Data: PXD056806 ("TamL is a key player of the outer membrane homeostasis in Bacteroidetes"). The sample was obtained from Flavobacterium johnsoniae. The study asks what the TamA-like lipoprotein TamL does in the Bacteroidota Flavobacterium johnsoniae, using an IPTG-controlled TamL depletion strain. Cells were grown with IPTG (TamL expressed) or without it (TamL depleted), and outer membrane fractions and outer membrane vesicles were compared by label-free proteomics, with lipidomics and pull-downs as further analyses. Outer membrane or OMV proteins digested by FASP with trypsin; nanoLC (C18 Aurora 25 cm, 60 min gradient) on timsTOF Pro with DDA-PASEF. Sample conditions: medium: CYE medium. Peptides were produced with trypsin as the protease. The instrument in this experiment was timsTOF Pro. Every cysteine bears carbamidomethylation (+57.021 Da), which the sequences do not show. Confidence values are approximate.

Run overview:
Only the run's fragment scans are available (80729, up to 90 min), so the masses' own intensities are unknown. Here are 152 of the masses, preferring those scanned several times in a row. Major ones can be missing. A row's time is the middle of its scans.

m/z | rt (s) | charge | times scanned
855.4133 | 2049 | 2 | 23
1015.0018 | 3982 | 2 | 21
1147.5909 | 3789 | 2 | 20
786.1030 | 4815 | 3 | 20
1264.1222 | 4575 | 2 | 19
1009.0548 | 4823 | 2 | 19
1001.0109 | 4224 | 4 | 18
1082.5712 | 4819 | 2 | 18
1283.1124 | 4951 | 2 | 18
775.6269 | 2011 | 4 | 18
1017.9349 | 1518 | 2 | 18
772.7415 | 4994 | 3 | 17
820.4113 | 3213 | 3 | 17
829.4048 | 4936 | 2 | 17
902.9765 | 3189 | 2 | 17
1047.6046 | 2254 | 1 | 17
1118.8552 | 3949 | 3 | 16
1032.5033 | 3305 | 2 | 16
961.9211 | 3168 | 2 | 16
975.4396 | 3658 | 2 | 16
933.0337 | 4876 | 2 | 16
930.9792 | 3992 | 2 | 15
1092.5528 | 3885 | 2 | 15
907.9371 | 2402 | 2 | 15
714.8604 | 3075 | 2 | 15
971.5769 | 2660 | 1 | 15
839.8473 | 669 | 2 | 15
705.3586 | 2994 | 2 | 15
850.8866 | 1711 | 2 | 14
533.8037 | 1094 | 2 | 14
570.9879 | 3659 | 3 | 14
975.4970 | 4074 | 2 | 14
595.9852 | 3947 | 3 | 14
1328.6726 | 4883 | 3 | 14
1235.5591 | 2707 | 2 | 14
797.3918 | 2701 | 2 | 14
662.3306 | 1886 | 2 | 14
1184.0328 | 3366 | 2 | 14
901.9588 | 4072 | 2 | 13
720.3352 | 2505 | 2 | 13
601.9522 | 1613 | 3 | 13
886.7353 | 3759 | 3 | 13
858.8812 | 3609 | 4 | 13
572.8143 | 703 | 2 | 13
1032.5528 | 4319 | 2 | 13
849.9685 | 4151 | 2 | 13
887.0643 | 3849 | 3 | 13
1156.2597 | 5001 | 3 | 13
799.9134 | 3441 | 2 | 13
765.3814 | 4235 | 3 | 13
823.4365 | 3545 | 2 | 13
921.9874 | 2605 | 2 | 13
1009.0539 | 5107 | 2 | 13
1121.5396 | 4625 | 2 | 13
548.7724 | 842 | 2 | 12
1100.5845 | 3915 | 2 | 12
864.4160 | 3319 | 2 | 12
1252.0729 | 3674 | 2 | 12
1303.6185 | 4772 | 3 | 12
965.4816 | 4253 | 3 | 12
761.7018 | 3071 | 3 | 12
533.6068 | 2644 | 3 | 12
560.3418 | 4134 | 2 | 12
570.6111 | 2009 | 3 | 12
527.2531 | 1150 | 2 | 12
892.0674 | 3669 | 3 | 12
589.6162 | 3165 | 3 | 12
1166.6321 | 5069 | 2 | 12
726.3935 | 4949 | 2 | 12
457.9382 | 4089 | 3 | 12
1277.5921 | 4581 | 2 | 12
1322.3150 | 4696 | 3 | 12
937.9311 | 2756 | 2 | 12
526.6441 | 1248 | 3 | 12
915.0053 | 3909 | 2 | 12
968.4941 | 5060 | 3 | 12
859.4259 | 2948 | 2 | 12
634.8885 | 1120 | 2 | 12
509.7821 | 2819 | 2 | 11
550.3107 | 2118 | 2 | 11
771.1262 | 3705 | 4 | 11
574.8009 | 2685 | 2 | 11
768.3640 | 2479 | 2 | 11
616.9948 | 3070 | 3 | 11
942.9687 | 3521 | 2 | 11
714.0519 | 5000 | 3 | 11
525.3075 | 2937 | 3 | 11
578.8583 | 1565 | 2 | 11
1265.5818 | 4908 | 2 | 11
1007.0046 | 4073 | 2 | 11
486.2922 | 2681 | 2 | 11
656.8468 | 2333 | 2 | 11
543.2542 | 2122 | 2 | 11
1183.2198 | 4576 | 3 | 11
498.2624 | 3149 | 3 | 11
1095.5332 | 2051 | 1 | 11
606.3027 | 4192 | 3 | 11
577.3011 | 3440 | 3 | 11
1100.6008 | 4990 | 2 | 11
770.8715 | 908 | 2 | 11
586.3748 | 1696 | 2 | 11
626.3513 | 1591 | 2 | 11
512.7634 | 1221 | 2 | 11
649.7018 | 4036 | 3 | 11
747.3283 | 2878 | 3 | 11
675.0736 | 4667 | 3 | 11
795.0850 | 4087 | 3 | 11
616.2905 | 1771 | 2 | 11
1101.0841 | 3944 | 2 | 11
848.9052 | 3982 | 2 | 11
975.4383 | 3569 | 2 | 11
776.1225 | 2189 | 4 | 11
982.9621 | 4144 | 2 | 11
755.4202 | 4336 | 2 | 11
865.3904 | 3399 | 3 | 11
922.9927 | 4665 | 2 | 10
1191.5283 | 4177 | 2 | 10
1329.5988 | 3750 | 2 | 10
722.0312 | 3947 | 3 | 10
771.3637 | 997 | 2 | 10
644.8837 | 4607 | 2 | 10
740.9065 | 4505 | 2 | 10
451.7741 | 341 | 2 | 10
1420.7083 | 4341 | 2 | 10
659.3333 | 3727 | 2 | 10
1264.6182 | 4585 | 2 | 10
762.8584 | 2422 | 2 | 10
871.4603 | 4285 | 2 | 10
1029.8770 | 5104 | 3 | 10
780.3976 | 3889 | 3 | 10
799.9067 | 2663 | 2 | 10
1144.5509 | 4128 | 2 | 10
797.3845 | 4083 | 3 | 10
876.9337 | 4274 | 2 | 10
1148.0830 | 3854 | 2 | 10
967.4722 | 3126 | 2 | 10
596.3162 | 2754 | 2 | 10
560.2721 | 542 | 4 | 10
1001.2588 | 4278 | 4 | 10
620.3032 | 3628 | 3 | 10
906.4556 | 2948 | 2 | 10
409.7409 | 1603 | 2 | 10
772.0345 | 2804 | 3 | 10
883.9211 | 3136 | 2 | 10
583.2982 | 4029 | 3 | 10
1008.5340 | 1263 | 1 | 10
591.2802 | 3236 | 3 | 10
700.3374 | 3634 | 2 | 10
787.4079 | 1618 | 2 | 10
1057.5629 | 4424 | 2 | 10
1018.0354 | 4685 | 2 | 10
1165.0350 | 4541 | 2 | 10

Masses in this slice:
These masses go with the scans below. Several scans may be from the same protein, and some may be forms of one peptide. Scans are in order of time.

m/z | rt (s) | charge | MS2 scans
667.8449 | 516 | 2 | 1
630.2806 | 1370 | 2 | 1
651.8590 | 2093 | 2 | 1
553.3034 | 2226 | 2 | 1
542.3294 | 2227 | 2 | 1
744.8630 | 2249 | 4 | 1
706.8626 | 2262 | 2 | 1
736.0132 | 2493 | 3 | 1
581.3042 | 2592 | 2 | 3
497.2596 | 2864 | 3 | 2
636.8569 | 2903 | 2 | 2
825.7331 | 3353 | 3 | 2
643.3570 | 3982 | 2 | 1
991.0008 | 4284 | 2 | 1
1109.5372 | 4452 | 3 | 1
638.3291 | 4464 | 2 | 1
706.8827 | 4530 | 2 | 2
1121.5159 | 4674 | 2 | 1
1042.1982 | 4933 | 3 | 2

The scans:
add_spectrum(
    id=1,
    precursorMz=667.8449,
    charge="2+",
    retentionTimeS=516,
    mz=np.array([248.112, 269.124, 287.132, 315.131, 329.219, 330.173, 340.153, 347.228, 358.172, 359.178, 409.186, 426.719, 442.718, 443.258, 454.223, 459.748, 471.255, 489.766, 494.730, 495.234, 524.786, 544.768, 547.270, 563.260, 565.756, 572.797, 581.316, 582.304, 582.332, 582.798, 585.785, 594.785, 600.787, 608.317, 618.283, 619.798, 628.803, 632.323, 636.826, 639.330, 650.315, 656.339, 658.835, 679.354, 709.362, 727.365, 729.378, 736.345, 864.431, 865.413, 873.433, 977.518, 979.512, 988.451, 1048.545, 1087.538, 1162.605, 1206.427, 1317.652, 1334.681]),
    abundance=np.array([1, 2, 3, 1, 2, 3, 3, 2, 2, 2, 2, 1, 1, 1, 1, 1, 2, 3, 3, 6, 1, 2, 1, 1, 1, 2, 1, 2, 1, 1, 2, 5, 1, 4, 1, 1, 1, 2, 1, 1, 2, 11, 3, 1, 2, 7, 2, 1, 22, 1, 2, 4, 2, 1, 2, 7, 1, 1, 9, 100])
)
First choice: ATNALHAGHDVTK
ID confidence: 0.99
From: O-acetylhomoserine/O-acetylserine sulfhydrylase (Fjoh_1491, A5FJU3)
Annotation: 269.124 = b_3-H2O | 287.132 = b_3 | 329.219 = y_3-H2O | 347.228 = y_3 | 358.172 = b_4 | 443.258 = a_5 | 454.223 = b_5-NH3 | 471.255 = b_5 | 494.730 = b_10^2 | 524.786 = y_10^2 | 572.797 = y_11-H2O^2 | 581.316 = y_5-H2O | 585.785 = b_12-H2O^2 | 594.785 = b_12^2 | 608.317 = b_6 | 632.323 = y_12^2 | 656.339 = y_6 | 658.835 = p-H2O^2 | 679.354 = b_7 | 709.362 = y_7-H2O | 727.365 = y_7 | 864.431 = y_8 | 873.433 = b_9 | 977.518 = y_9 | 988.451 = b_10 | 1048.545 = y_10 | 1087.538 = b_11 | 1162.605 = y_11 | 1334.681 = p

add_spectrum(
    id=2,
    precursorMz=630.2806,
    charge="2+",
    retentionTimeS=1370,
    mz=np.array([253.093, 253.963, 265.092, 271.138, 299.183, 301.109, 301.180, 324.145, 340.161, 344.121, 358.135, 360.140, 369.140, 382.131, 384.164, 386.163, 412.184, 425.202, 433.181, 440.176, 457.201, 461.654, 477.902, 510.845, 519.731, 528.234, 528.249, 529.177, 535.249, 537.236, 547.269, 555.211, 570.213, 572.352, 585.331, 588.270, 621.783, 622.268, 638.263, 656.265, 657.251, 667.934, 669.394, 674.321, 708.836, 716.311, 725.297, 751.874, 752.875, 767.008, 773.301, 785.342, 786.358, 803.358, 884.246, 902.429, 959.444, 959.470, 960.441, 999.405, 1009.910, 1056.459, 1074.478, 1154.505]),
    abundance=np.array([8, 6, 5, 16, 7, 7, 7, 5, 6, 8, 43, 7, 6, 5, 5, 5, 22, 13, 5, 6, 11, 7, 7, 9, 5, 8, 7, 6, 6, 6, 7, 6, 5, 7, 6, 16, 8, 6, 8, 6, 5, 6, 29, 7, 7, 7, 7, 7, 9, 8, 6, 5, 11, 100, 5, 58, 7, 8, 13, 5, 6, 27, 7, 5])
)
First choice: DANGVSQYYDK
ID confidence: 0.99
From: SusC-like TonB-dependent receptor (Fjoh_3127, A5FF77)
Annotation: 271.138 = int NGV | 301.109 = b_3 | 358.135 = b_4 | 425.202 = y_3 | 440.176 = b_5-NH3 | 457.201 = b_5 | 528.249 = y_9-H2O^2 | 588.270 = y_4 | 716.311 = y_5 | 785.342 = y_6-H2O | 803.358 = y_6 | 902.429 = y_7 | 959.444 = y_8 | 1056.459 = y_9-NH3

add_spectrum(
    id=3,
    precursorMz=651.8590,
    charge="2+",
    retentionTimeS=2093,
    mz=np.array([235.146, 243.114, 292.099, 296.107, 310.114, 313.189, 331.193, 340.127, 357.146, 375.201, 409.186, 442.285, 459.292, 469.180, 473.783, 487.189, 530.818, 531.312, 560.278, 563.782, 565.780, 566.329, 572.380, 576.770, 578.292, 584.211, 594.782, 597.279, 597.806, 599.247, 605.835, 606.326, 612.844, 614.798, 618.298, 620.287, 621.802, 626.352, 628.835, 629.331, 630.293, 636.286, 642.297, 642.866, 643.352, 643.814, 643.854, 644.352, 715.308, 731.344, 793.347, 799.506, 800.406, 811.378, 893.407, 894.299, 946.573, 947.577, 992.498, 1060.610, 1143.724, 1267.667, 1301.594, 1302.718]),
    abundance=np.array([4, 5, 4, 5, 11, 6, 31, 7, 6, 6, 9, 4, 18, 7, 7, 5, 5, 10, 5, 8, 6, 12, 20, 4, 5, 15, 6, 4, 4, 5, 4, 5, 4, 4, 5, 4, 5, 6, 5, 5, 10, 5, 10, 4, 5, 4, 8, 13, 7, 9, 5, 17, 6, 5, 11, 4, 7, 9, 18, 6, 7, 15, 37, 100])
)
First choice: GNANFNIIKPSK
ID confidence: 0.99
From: AsmA family protein (Fjoh_3185, A5FF12)
Annotation: 313.189 = y_3-H2O | 331.193 = y_3 | 340.127 = b_4-NH3 | 357.146 = b_4 | 375.201 = int FNI | 459.292 = y_4 | 473.783 = y_8^2 | 487.189 = b_5-NH3 | 530.818 = y_9^2 | 566.329 = y_10^2 | 572.380 = y_5 | 642.866 = p-H2O^2 | 643.352 = p-NH3^2 | 643.854 = p-NH3^2+i | 731.344 = b_7 | 799.506 = y_7 | 946.573 = y_8 | 1060.610 = y_9 | 1302.718 = p

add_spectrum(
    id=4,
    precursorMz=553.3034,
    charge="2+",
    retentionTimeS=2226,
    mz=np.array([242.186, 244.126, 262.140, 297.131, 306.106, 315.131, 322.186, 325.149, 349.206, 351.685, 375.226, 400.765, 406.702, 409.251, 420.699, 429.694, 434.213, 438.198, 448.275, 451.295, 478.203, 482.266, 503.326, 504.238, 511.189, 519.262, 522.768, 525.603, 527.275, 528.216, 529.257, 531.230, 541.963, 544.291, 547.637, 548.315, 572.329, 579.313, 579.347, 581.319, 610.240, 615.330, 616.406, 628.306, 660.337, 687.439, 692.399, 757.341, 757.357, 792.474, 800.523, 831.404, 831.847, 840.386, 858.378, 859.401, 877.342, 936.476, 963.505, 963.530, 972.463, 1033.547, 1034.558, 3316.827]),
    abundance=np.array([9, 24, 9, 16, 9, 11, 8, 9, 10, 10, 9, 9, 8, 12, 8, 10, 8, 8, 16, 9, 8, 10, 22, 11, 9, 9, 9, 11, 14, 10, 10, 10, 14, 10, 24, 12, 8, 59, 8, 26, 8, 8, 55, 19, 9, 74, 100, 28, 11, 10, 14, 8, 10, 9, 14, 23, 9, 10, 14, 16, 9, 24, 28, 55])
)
First choice: AAN(+0.98)GVIMVTTK
ID confidence: 0.98
From: SusC-like TonB-dependent receptor (Fjoh_3127, A5FF77)
Annotation: 315.131 = b_4 | 349.206 = y_3 | 448.275 = y_4 | 482.266 = y_9^2 | 527.275 = b_6 | 544.291 = p-H2O^2 | 579.313 = y_5 | 692.399 = y_6 | 963.530 = y_9 | 1034.558 = y_10

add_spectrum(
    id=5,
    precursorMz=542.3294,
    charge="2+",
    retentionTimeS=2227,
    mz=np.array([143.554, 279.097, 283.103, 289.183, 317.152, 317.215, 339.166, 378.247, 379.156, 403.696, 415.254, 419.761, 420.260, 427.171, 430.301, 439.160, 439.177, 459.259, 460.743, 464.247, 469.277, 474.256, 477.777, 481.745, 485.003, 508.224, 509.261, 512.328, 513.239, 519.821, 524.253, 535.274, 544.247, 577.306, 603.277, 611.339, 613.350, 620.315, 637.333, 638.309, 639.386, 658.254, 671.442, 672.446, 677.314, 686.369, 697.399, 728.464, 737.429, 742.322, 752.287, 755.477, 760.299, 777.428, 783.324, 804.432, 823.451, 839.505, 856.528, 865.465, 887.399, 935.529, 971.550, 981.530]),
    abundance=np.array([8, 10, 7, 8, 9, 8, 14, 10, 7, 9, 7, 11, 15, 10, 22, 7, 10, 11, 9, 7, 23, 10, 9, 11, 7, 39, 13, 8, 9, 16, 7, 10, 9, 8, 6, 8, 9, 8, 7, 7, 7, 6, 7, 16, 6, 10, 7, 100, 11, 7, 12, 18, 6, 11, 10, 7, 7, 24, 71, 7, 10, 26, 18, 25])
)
First choice: LNQGQIIAVK
ID confidence: 0.99
From: Carbamoyltransferase (Fjoh_3910, A5FCZ2)
Annotation: 317.215 = y_3 | 339.166 = b_3-NH3 | 430.301 = y_4 | 637.333 = b_6-NH3 | 671.442 = y_6 | 728.464 = y_7 | 856.528 = y_8

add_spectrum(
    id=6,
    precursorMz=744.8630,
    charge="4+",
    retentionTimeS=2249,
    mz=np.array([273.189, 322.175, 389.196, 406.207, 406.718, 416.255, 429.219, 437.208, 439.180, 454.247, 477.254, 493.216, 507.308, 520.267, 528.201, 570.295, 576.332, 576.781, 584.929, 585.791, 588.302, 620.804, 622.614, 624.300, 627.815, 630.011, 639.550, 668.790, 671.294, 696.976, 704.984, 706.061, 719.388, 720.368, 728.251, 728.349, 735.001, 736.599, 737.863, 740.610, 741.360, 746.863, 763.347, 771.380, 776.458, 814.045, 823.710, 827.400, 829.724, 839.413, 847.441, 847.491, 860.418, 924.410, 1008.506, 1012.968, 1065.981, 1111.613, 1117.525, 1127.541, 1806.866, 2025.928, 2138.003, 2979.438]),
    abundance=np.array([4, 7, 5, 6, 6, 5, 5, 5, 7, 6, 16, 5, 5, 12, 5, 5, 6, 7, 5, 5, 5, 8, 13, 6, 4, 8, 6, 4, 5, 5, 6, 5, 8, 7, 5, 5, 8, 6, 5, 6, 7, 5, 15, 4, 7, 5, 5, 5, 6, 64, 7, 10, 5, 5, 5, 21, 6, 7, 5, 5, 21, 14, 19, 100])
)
First choice: RAVSSSHNISMSGGGEHGNYTASITSIQK
ID confidence: 0.90
From: SusC-like TonB-dependent receptor (Fjoh_3127, A5FF77)
Annotation: 520.267 = b_10^2 | 570.295 = b_6-H2O | 576.332 = y_5 | 576.781 = b_11-H2O^2 | 585.791 = b_11^2 | 588.302 = b_6 | 622.614 = b_19^3 | 740.610 = p-NH3^4 | 763.347 = b_23^3 | 776.458 = y_7 | 839.413 = b_8 | 847.491 = y_8 | 860.418 = y_17^2 | 924.410 = b_19-H2O^2 | 1012.968 = y_20^2 | 1111.613 = y_10 | 1117.525 = y_22-H2O^2 | 1806.866 = y_18 | 2138.003 = y_21

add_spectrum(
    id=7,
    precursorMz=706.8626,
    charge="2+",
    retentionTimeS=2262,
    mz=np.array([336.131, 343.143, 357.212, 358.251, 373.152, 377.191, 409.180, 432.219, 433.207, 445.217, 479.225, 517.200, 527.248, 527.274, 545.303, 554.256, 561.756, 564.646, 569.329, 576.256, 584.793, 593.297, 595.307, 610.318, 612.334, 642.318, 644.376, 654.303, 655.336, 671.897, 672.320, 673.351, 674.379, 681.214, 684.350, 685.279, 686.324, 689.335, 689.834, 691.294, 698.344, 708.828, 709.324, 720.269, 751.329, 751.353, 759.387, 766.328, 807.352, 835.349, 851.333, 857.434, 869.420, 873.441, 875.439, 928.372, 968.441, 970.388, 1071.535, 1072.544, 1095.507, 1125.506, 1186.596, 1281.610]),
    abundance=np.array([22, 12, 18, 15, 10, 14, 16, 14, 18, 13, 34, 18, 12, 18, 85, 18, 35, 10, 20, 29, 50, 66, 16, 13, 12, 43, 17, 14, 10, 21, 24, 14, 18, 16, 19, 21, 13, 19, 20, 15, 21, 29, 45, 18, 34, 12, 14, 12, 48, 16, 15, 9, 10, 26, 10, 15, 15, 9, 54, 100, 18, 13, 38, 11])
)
First choice: LNNPTNDVLEQR
ID confidence: 0.99
From: O-acetylhomoserine/O-acetylserine sulfhydrylase (Fjoh_1491, A5FJU3)
Annotation: 432.219 = y_3 | 527.248 = int PTNDV | 527.274 = y_9-H2O^2 | 545.303 = y_4 | 584.793 = y_10-NH3^2 | 593.297 = y_10^2 | 644.376 = y_5 | 698.344 = p-NH3^2 | 751.329 = b_7-H2O | 759.387 = y_6 | 873.441 = y_7 | 1071.535 = y_9 | 1281.610 = y_11-H2O

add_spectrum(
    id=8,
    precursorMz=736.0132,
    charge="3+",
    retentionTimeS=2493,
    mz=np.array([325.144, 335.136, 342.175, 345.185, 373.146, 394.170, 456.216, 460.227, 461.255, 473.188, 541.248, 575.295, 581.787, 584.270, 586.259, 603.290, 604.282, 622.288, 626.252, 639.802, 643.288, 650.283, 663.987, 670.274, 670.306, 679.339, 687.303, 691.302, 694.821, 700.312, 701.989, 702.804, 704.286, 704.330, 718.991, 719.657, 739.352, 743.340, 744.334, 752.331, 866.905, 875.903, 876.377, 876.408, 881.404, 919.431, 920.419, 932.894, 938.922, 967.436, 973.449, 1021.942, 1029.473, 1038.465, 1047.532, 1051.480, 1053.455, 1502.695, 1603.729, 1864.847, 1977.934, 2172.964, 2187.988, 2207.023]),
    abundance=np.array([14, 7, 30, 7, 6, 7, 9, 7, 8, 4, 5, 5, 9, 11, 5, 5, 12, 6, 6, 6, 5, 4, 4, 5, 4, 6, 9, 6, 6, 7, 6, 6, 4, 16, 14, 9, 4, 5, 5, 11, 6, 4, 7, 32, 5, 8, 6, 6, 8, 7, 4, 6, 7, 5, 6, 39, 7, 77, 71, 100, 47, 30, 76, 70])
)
First choice: NNLNFTPENDKGANTDWQK
ID confidence: 0.99
From: SusC-like TonB-dependent receptor (Fjoh_3127, A5FF77)
Annotation: 342.175 = b_3 | 456.216 = b_4 | 461.255 = y_3 | 575.295 = a_5 | 581.787 = y_10^2 | 584.270 = int PENDK | 586.259 = b_5-NH3 | 603.290 = b_5 | 622.288 = y_16^3 | 687.303 = b_6-NH3 | 694.821 = y_12-NH3^2 | 704.330 = b_6 | 743.340 = y_13-NH3^2 | 866.905 = y_15-H2O^2 | 875.903 = y_15^2 | 919.431 = y_8 | 1021.942 = b_18-NH3^2 | 1047.532 = y_9 | 1502.695 = y_13 | 1603.729 = y_14 | 1864.847 = y_16 | 1977.934 = y_17

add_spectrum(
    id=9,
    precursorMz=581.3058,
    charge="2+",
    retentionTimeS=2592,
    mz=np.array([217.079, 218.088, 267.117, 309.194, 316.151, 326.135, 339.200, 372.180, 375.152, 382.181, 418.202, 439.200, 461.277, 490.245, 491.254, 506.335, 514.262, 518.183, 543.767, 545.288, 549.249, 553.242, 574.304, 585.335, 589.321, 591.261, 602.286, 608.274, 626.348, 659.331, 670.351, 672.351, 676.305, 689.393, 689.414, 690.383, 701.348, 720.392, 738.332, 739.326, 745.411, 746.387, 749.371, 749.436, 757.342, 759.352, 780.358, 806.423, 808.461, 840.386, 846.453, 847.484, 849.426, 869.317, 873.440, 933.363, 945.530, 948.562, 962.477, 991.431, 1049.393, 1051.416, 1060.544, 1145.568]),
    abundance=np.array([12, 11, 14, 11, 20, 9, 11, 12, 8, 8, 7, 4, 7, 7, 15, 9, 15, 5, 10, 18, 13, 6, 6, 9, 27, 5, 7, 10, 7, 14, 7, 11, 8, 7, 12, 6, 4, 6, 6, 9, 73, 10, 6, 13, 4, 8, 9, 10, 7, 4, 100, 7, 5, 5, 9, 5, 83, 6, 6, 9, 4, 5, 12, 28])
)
First choice: TDVTGVVLDDK
ID confidence: 0.99
From: SusC-like TonB-dependent receptor (Fjoh_3127, A5FF77)
Annotation: 217.079 = b_2 | 316.151 = b_3 | 490.245 = y_4 | 589.321 = y_5 | 672.351 = b_7 | 745.411 = y_7 | 846.453 = y_8 | 945.530 = y_9 | 1060.544 = y_10

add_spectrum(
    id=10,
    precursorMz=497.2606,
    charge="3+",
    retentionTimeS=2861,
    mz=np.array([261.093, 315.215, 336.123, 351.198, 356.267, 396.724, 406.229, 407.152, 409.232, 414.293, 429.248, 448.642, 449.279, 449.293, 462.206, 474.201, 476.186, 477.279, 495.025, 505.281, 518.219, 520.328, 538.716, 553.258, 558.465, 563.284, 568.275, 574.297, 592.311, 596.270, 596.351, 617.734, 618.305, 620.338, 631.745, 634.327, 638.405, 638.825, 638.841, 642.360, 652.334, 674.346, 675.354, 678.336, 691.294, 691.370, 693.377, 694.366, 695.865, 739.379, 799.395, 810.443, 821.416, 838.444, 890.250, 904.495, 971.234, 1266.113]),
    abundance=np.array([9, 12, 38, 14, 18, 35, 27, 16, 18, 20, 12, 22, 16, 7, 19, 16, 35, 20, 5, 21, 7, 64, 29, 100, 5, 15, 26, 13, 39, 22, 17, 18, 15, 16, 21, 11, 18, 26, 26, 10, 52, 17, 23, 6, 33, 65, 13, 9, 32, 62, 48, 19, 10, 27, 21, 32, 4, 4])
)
First choice: KKGYDVFVSDFGK
ID confidence: 0.99
From: UDP-N-acetylmuramoylalanine--D-glutamate ligase (murD, A5FIY1)
Annotation: 351.198 = y_3 | 407.152 = int SDFG | 477.279 = b_4 | 553.258 = y_5 | 574.297 = b_5-H2O | 592.311 = b_5 | 634.327 = y_6-H2O | 652.334 = y_6 | 674.346 = b_6-NH3 | 691.370 = b_6 | 799.395 = y_7 | 810.443 = a_7 | 821.416 = b_7-NH3 | 838.444 = b_7

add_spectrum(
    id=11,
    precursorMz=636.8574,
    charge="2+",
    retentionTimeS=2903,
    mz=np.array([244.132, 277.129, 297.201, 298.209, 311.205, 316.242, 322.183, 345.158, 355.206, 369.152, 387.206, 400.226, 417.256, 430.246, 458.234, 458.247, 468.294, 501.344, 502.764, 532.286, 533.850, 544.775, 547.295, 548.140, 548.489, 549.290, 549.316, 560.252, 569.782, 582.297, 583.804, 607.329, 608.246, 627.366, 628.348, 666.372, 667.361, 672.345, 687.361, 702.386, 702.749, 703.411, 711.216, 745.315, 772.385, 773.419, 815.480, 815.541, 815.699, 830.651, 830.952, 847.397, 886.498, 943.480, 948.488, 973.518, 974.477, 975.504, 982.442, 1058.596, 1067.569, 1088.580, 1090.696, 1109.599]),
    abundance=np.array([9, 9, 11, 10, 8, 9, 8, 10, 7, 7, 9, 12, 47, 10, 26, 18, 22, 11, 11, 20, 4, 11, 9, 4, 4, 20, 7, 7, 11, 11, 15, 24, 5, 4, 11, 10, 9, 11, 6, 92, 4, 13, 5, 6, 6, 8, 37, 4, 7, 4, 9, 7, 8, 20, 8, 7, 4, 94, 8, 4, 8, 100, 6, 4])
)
First choice: AIICLGIDNRK
ID confidence: 0.99
From: UDP-N-acetylmuramoylalanine--D-glutamate ligase (murD, A5FIY1)
Annotation: 298.209 = b_3 | 387.206 = int IIC | 400.226 = y_3-NH3 | 417.256 = y_3 | 430.246 = a_4 | 458.247 = b_4 | 532.286 = y_4 | 627.366 = y_5-H2O | 628.348 = b_6 | 702.386 = y_6 | 815.480 = y_7 | 975.504 = y_8 | 1088.580 = y_9 | 1109.599 = b_10-NH3

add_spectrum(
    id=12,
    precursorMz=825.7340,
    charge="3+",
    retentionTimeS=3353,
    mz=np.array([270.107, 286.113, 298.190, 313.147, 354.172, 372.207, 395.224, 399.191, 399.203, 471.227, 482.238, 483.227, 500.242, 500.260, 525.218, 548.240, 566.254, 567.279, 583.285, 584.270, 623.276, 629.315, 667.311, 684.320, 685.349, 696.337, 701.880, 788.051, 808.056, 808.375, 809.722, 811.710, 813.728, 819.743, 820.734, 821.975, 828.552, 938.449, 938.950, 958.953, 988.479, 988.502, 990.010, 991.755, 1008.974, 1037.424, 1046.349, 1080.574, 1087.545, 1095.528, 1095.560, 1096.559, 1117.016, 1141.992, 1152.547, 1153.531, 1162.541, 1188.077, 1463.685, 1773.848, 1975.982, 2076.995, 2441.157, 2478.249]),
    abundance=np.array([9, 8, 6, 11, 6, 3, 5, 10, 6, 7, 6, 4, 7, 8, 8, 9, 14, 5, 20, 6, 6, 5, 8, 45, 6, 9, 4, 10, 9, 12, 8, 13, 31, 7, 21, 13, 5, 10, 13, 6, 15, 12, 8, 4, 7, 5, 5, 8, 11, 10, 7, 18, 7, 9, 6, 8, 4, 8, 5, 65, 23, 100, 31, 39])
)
First choice: NGNLTTTPLN(+0.98)GVDYHYVGDAQPK
ID confidence: 0.80
From: SusC-like TonB-dependent receptor (Fjoh_3127, A5FF77), if the peptide is right
Annotation: 286.113 = b_3 | 399.203 = b_4 | 482.238 = b_5-H2O | 483.227 = b_5-NH3 | 500.242 = b_5 | 583.285 = b_6-H2O | 584.270 = b_6-NH3 | 684.320 = b_7-H2O | 696.337 = y_12^2 | 819.743 = p-H2O^3 | 988.479 = y_18^2 | 1095.528 = y_20^2 | 1152.547 = y_21^2 | 1773.848 = y_16 | 2076.995 = y_19

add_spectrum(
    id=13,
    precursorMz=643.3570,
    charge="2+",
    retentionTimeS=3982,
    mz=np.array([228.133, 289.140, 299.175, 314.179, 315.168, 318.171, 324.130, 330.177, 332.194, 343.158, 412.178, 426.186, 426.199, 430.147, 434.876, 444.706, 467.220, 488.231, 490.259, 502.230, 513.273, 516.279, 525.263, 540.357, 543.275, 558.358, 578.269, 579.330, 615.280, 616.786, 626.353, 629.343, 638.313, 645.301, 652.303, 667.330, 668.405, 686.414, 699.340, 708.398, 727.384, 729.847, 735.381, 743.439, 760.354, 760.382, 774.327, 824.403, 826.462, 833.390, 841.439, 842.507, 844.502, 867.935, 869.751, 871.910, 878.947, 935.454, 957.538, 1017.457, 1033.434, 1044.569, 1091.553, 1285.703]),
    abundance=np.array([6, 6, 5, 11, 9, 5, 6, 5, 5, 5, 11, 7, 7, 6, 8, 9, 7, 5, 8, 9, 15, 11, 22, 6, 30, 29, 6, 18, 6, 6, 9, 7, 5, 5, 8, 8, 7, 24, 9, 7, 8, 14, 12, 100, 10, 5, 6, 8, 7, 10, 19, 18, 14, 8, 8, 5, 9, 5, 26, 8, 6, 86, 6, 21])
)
First choice: GAISDVGQLLQGK
ID confidence: 0.99
From: SusC-like TonB-dependent receptor (Fjoh_3127, A5FF77)
Annotation: 314.179 = y_3-H2O | 315.168 = y_3-NH3 | 332.194 = y_3 | 426.199 = b_5-H2O | 525.263 = b_6-H2O | 543.275 = b_6 | 558.358 = y_5 | 579.330 = y_11^2 | 686.414 = y_6 | 743.439 = y_7 | 824.403 = b_9-NH3 | 841.439 = b_9 | 842.507 = y_8 | 957.538 = y_9 | 1044.569 = y_10 | 1285.703 = p

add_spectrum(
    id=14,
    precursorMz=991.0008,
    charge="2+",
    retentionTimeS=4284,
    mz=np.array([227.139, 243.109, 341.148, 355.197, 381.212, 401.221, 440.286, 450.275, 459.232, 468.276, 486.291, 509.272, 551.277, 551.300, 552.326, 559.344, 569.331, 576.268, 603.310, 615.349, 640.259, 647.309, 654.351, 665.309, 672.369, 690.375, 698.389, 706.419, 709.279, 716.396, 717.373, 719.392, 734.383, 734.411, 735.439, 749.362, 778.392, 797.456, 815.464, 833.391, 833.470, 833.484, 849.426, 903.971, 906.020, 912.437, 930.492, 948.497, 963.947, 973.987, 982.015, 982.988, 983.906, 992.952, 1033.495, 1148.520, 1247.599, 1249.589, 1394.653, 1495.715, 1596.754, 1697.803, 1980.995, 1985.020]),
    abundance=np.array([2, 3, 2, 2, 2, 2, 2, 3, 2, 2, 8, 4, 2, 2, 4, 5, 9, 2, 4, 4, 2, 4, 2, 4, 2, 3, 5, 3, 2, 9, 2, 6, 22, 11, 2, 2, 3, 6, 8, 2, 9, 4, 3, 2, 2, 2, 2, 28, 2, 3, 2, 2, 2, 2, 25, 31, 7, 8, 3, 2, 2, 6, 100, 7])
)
First choice: LGITTTFVDPSDPQNFTK
ID confidence: 0.98
From: O-acetylhomoserine/O-acetylserine sulfhydrylase (Fjoh_1491, A5FJU3)
Annotation: 243.109 = int QN | 341.148 = int DPQ | 468.276 = b_5-H2O | 486.291 = b_5 | 509.272 = y_4 | 569.331 = b_6-H2O | 716.396 = b_7-H2O | 734.383 = y_6 | 734.411 = b_7 | 815.464 = b_8-H2O | 833.470 = b_8 | 930.492 = b_9-H2O | 948.497 = b_9 | 1033.495 = y_9 | 1148.520 = y_10 | 1247.599 = b_12 | 1394.653 = y_12 | 1495.715 = y_13 | 1596.754 = y_14 | 1697.803 = y_15 | 1980.995 = p

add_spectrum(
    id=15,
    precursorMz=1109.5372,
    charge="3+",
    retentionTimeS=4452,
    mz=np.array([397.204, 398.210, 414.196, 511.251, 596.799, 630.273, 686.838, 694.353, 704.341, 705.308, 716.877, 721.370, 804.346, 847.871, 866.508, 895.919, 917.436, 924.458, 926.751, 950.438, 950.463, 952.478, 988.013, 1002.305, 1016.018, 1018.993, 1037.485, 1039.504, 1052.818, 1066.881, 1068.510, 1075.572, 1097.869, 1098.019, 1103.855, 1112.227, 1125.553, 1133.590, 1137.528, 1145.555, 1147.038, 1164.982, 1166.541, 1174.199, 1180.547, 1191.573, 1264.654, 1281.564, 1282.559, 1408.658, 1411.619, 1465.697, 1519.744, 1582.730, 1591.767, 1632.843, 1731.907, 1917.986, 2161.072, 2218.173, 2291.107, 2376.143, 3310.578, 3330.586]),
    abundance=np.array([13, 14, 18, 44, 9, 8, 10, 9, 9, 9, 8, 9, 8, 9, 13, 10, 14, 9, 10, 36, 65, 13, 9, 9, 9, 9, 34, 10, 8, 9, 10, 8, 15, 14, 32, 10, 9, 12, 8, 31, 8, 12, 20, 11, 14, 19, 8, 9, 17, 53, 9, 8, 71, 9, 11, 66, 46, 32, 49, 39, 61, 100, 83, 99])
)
First choice: ADLFRPSTAMTTNILVDAQDESPNDLNSYK
ID confidence: 0.90
From: SusC-like TonB-dependent receptor (Fjoh_3127, A5FF77)
Annotation: 397.204 = y_3 | 414.196 = int VDAQ | 511.251 = y_4 | 705.308 = y_12^2 | 847.871 = y_15^2 | 895.919 = y_16-NH3^2 | 950.463 = y_8 | 1037.485 = y_9 | 1068.510 = y_19^2 | 1103.855 = p-NH3^3 | 1145.555 = b_21^2 | 1166.541 = y_10 | 1180.547 = b_22-NH3^2 | 1191.573 = b_11 | 1281.564 = y_11 | 1408.658 = b_26^2 | 1465.697 = b_27^2 | 1519.744 = b_14 | 1632.843 = b_15 | 1731.907 = b_16 | 1917.986 = b_18 | 2161.072 = b_20

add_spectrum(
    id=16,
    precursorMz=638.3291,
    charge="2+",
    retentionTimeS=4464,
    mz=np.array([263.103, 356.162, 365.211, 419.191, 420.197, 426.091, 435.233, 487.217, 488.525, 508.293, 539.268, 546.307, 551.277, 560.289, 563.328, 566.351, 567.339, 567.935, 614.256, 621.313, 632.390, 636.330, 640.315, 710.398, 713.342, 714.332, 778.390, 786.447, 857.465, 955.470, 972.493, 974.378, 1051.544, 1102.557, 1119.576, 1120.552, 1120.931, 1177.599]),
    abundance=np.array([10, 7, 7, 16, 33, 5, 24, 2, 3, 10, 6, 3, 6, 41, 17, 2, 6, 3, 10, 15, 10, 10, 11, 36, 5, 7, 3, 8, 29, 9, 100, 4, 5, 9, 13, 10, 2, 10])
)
First choice: GVFDFFKPYR
ID confidence: 0.99
From: Hydroxymethylglutaryl-CoA synthase (SAMN05444388_109141, A0A1M5S6V0)
Annotation: 263.103 = int FD | 419.191 = b_4 | 435.233 = y_3 | 546.307 = y_4-NH3 | 551.277 = b_9^2 | 560.289 = y_8^2 | 563.328 = y_4 | 710.398 = y_5 | 713.342 = b_6 | 857.465 = y_6 | 955.470 = y_7-NH3 | 972.493 = y_7 | 1102.557 = y_8-NH3 | 1119.576 = y_8

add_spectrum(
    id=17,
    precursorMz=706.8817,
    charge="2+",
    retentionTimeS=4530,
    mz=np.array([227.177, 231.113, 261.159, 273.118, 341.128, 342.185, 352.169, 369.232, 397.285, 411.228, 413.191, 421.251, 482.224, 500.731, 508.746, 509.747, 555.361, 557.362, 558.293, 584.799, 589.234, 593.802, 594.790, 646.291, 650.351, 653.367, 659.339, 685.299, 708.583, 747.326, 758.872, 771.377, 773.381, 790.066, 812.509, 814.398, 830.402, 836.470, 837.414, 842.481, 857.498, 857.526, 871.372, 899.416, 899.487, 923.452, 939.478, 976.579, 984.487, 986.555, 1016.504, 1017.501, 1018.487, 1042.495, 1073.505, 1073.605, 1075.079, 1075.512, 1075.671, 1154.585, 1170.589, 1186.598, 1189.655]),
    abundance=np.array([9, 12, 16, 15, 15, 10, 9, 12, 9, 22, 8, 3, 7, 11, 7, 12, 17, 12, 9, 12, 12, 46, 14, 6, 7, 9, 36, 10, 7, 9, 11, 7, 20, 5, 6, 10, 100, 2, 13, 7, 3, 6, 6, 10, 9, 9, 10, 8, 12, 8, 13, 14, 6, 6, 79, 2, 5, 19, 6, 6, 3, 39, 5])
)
First choice: LLLGWGNTFTYK
ID confidence: 0.99
From: SusC-like TonB-dependent receptor (Fjoh_3127, A5FF77)
Annotation: 227.177 = b_2 | 273.118 = int GNT | 397.285 = b_4 | 411.228 = y_3 | 508.746 = y_8^2 | 558.293 = y_4 | 584.799 = y_10-H2O^2 | 593.802 = y_10^2 | 650.351 = y_11^2 | 659.339 = y_5 | 773.381 = y_6 | 830.402 = y_7 | 1016.504 = y_8 | 1017.501 = y_8+i | 1073.505 = y_9 | 1186.598 = y_10

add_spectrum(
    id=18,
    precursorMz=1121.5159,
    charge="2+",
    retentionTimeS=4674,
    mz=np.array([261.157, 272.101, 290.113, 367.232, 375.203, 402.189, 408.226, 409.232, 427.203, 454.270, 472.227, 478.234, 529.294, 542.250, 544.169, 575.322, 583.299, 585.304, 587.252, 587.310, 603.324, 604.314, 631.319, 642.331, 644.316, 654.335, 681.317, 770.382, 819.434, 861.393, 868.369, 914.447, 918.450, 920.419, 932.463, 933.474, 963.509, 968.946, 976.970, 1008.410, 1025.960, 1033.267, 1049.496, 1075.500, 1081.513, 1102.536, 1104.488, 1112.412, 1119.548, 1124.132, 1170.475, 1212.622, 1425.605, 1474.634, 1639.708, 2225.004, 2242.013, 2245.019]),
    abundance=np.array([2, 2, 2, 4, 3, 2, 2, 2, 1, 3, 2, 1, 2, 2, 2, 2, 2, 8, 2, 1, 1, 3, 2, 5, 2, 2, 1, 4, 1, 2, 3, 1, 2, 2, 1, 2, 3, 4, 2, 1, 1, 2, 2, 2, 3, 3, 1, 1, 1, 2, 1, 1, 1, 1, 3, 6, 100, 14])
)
First choice: MSALSISQNDDYFQSFFNK
ID confidence: 0.90
From: Carbamoyltransferase (Fjoh_3910, A5FCZ2)
Annotation: 261.157 = y_2 | 272.101 = b_3-H2O | 290.113 = b_3 | 408.226 = y_3 | 472.227 = b_5-H2O | 575.322 = a_6 | 585.304 = b_6-H2O | 603.324 = b_6 | 642.331 = y_5 | 770.382 = y_6 | 868.369 = y_14-NH3^2 | 914.447 = b_9-H2O | 920.419 = y_15^2 | 932.463 = b_9 | 976.970 = y_16^2 | 1639.708 = y_13 | 2242.013 = p

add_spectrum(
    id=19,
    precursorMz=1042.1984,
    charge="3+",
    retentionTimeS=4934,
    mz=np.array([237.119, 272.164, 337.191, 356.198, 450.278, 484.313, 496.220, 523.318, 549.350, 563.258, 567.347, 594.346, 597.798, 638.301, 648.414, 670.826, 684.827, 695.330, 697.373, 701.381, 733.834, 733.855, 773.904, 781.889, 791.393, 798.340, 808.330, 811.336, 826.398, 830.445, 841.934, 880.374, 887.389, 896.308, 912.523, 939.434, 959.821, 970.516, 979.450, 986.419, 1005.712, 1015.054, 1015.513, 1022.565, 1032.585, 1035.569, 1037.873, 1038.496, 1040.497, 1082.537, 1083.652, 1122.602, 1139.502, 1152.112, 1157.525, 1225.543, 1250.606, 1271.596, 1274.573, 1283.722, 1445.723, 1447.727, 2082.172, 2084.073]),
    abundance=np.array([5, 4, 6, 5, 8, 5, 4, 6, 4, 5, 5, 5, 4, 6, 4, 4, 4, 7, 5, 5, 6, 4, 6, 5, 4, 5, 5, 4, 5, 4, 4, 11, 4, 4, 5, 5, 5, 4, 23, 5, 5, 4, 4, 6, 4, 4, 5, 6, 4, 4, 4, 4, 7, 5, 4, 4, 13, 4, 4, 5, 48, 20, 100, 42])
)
First choice: no peptide assigned

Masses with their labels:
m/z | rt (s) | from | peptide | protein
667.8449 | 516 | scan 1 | ATNALHAGHDVTK | O-acetylhomoserine/O-acetylserine sulfhydrylase (A5FJU3)
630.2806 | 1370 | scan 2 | DANGVSQYYDK | SusC-like TonB-dependent receptor (A5FF77)
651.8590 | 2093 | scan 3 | GNANFNIIKPSK | AsmA family protein (A5FF12)
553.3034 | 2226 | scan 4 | AAN(+0.98)GVIMVTTK | SusC-like TonB-dependent receptor (A5FF77)
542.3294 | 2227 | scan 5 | LNQGQIIAVK | Carbamoyltransferase (A5FCZ2)
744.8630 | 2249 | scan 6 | RAVSSSHNISMSGGGEHGNYTASITSIQK | SusC-like TonB-dependent receptor (A5FF77)
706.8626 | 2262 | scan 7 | LNNPTNDVLEQR | O-acetylhomoserine/O-acetylserine sulfhydrylase (A5FJU3)
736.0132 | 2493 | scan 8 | NNLNFTPENDKGANTDWQK | SusC-like TonB-dependent receptor (A5FF77)
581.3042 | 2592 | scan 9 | TDVTGVVLDDK | SusC-like TonB-dependent receptor (A5FF77)
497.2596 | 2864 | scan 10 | KKGYDVFVSDFGK | murD
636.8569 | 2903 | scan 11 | AIICLGIDNRK | murD
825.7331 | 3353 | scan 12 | NGNLTTTPLN(+0.98)GVDYHYVGDAQPK (uncertain) | SusC-like TonB-dependent receptor (A5FF77), if the peptide is right
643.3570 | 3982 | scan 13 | GAISDVGQLLQGK | SusC-like TonB-dependent receptor (A5FF77)
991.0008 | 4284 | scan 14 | LGITTTFVDPSDPQNFTK | O-acetylhomoserine/O-acetylserine sulfhydrylase (A5FJU3)
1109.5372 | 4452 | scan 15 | ADLFRPSTAMTTNILVDAQDESPNDLNSYK | SusC-like TonB-dependent receptor (A5FF77)
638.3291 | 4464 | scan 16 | GVFDFFKPYR | Hydroxymethylglutaryl-CoA synthase (A0A1M5S6V0)
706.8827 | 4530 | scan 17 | LLLGWGNTFTYK | SusC-like TonB-dependent receptor (A5FF77)
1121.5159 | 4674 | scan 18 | MSALSISQNDDYFQSFFNK | Carbamoyltransferase (A5FCZ2)
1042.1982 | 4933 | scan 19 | no label | -

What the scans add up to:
- Scans 1, 7 and 14: 3 peptides of O-acetylhomoserine/O-acetylserine sulfhydrylase (Fjoh_1491, A5FJU3). These scans cover residues 7-19, 58-69 and 124-141 of its 434 residues.
- Scans 2, 4, 6, 8, 9, 13, 15 and 17: 8 peptides of SusC-like TonB-dependent receptor (Fjoh_3127, A5FF77). These scans cover residues 24-34, 134-146, 217-227, 266-284, 291-319, 823-833, 857-868 and 890-919 of its 1003 residues. Scan 12 may belong here too.
- Scans 5 and 18: 2 peptides of Carbamoyltransferase (Fjoh_3910, A5FCZ2). These scans cover residues 213-222 and 565-583 of its 756 residues.
- Scans 10 and 11: 2 peptides of UDP-N-acetylmuramoylalanine--D-glutamate ligase (murD, A5FIY1). These scans cover residues 21-33 and 369-379 of its 443 residues.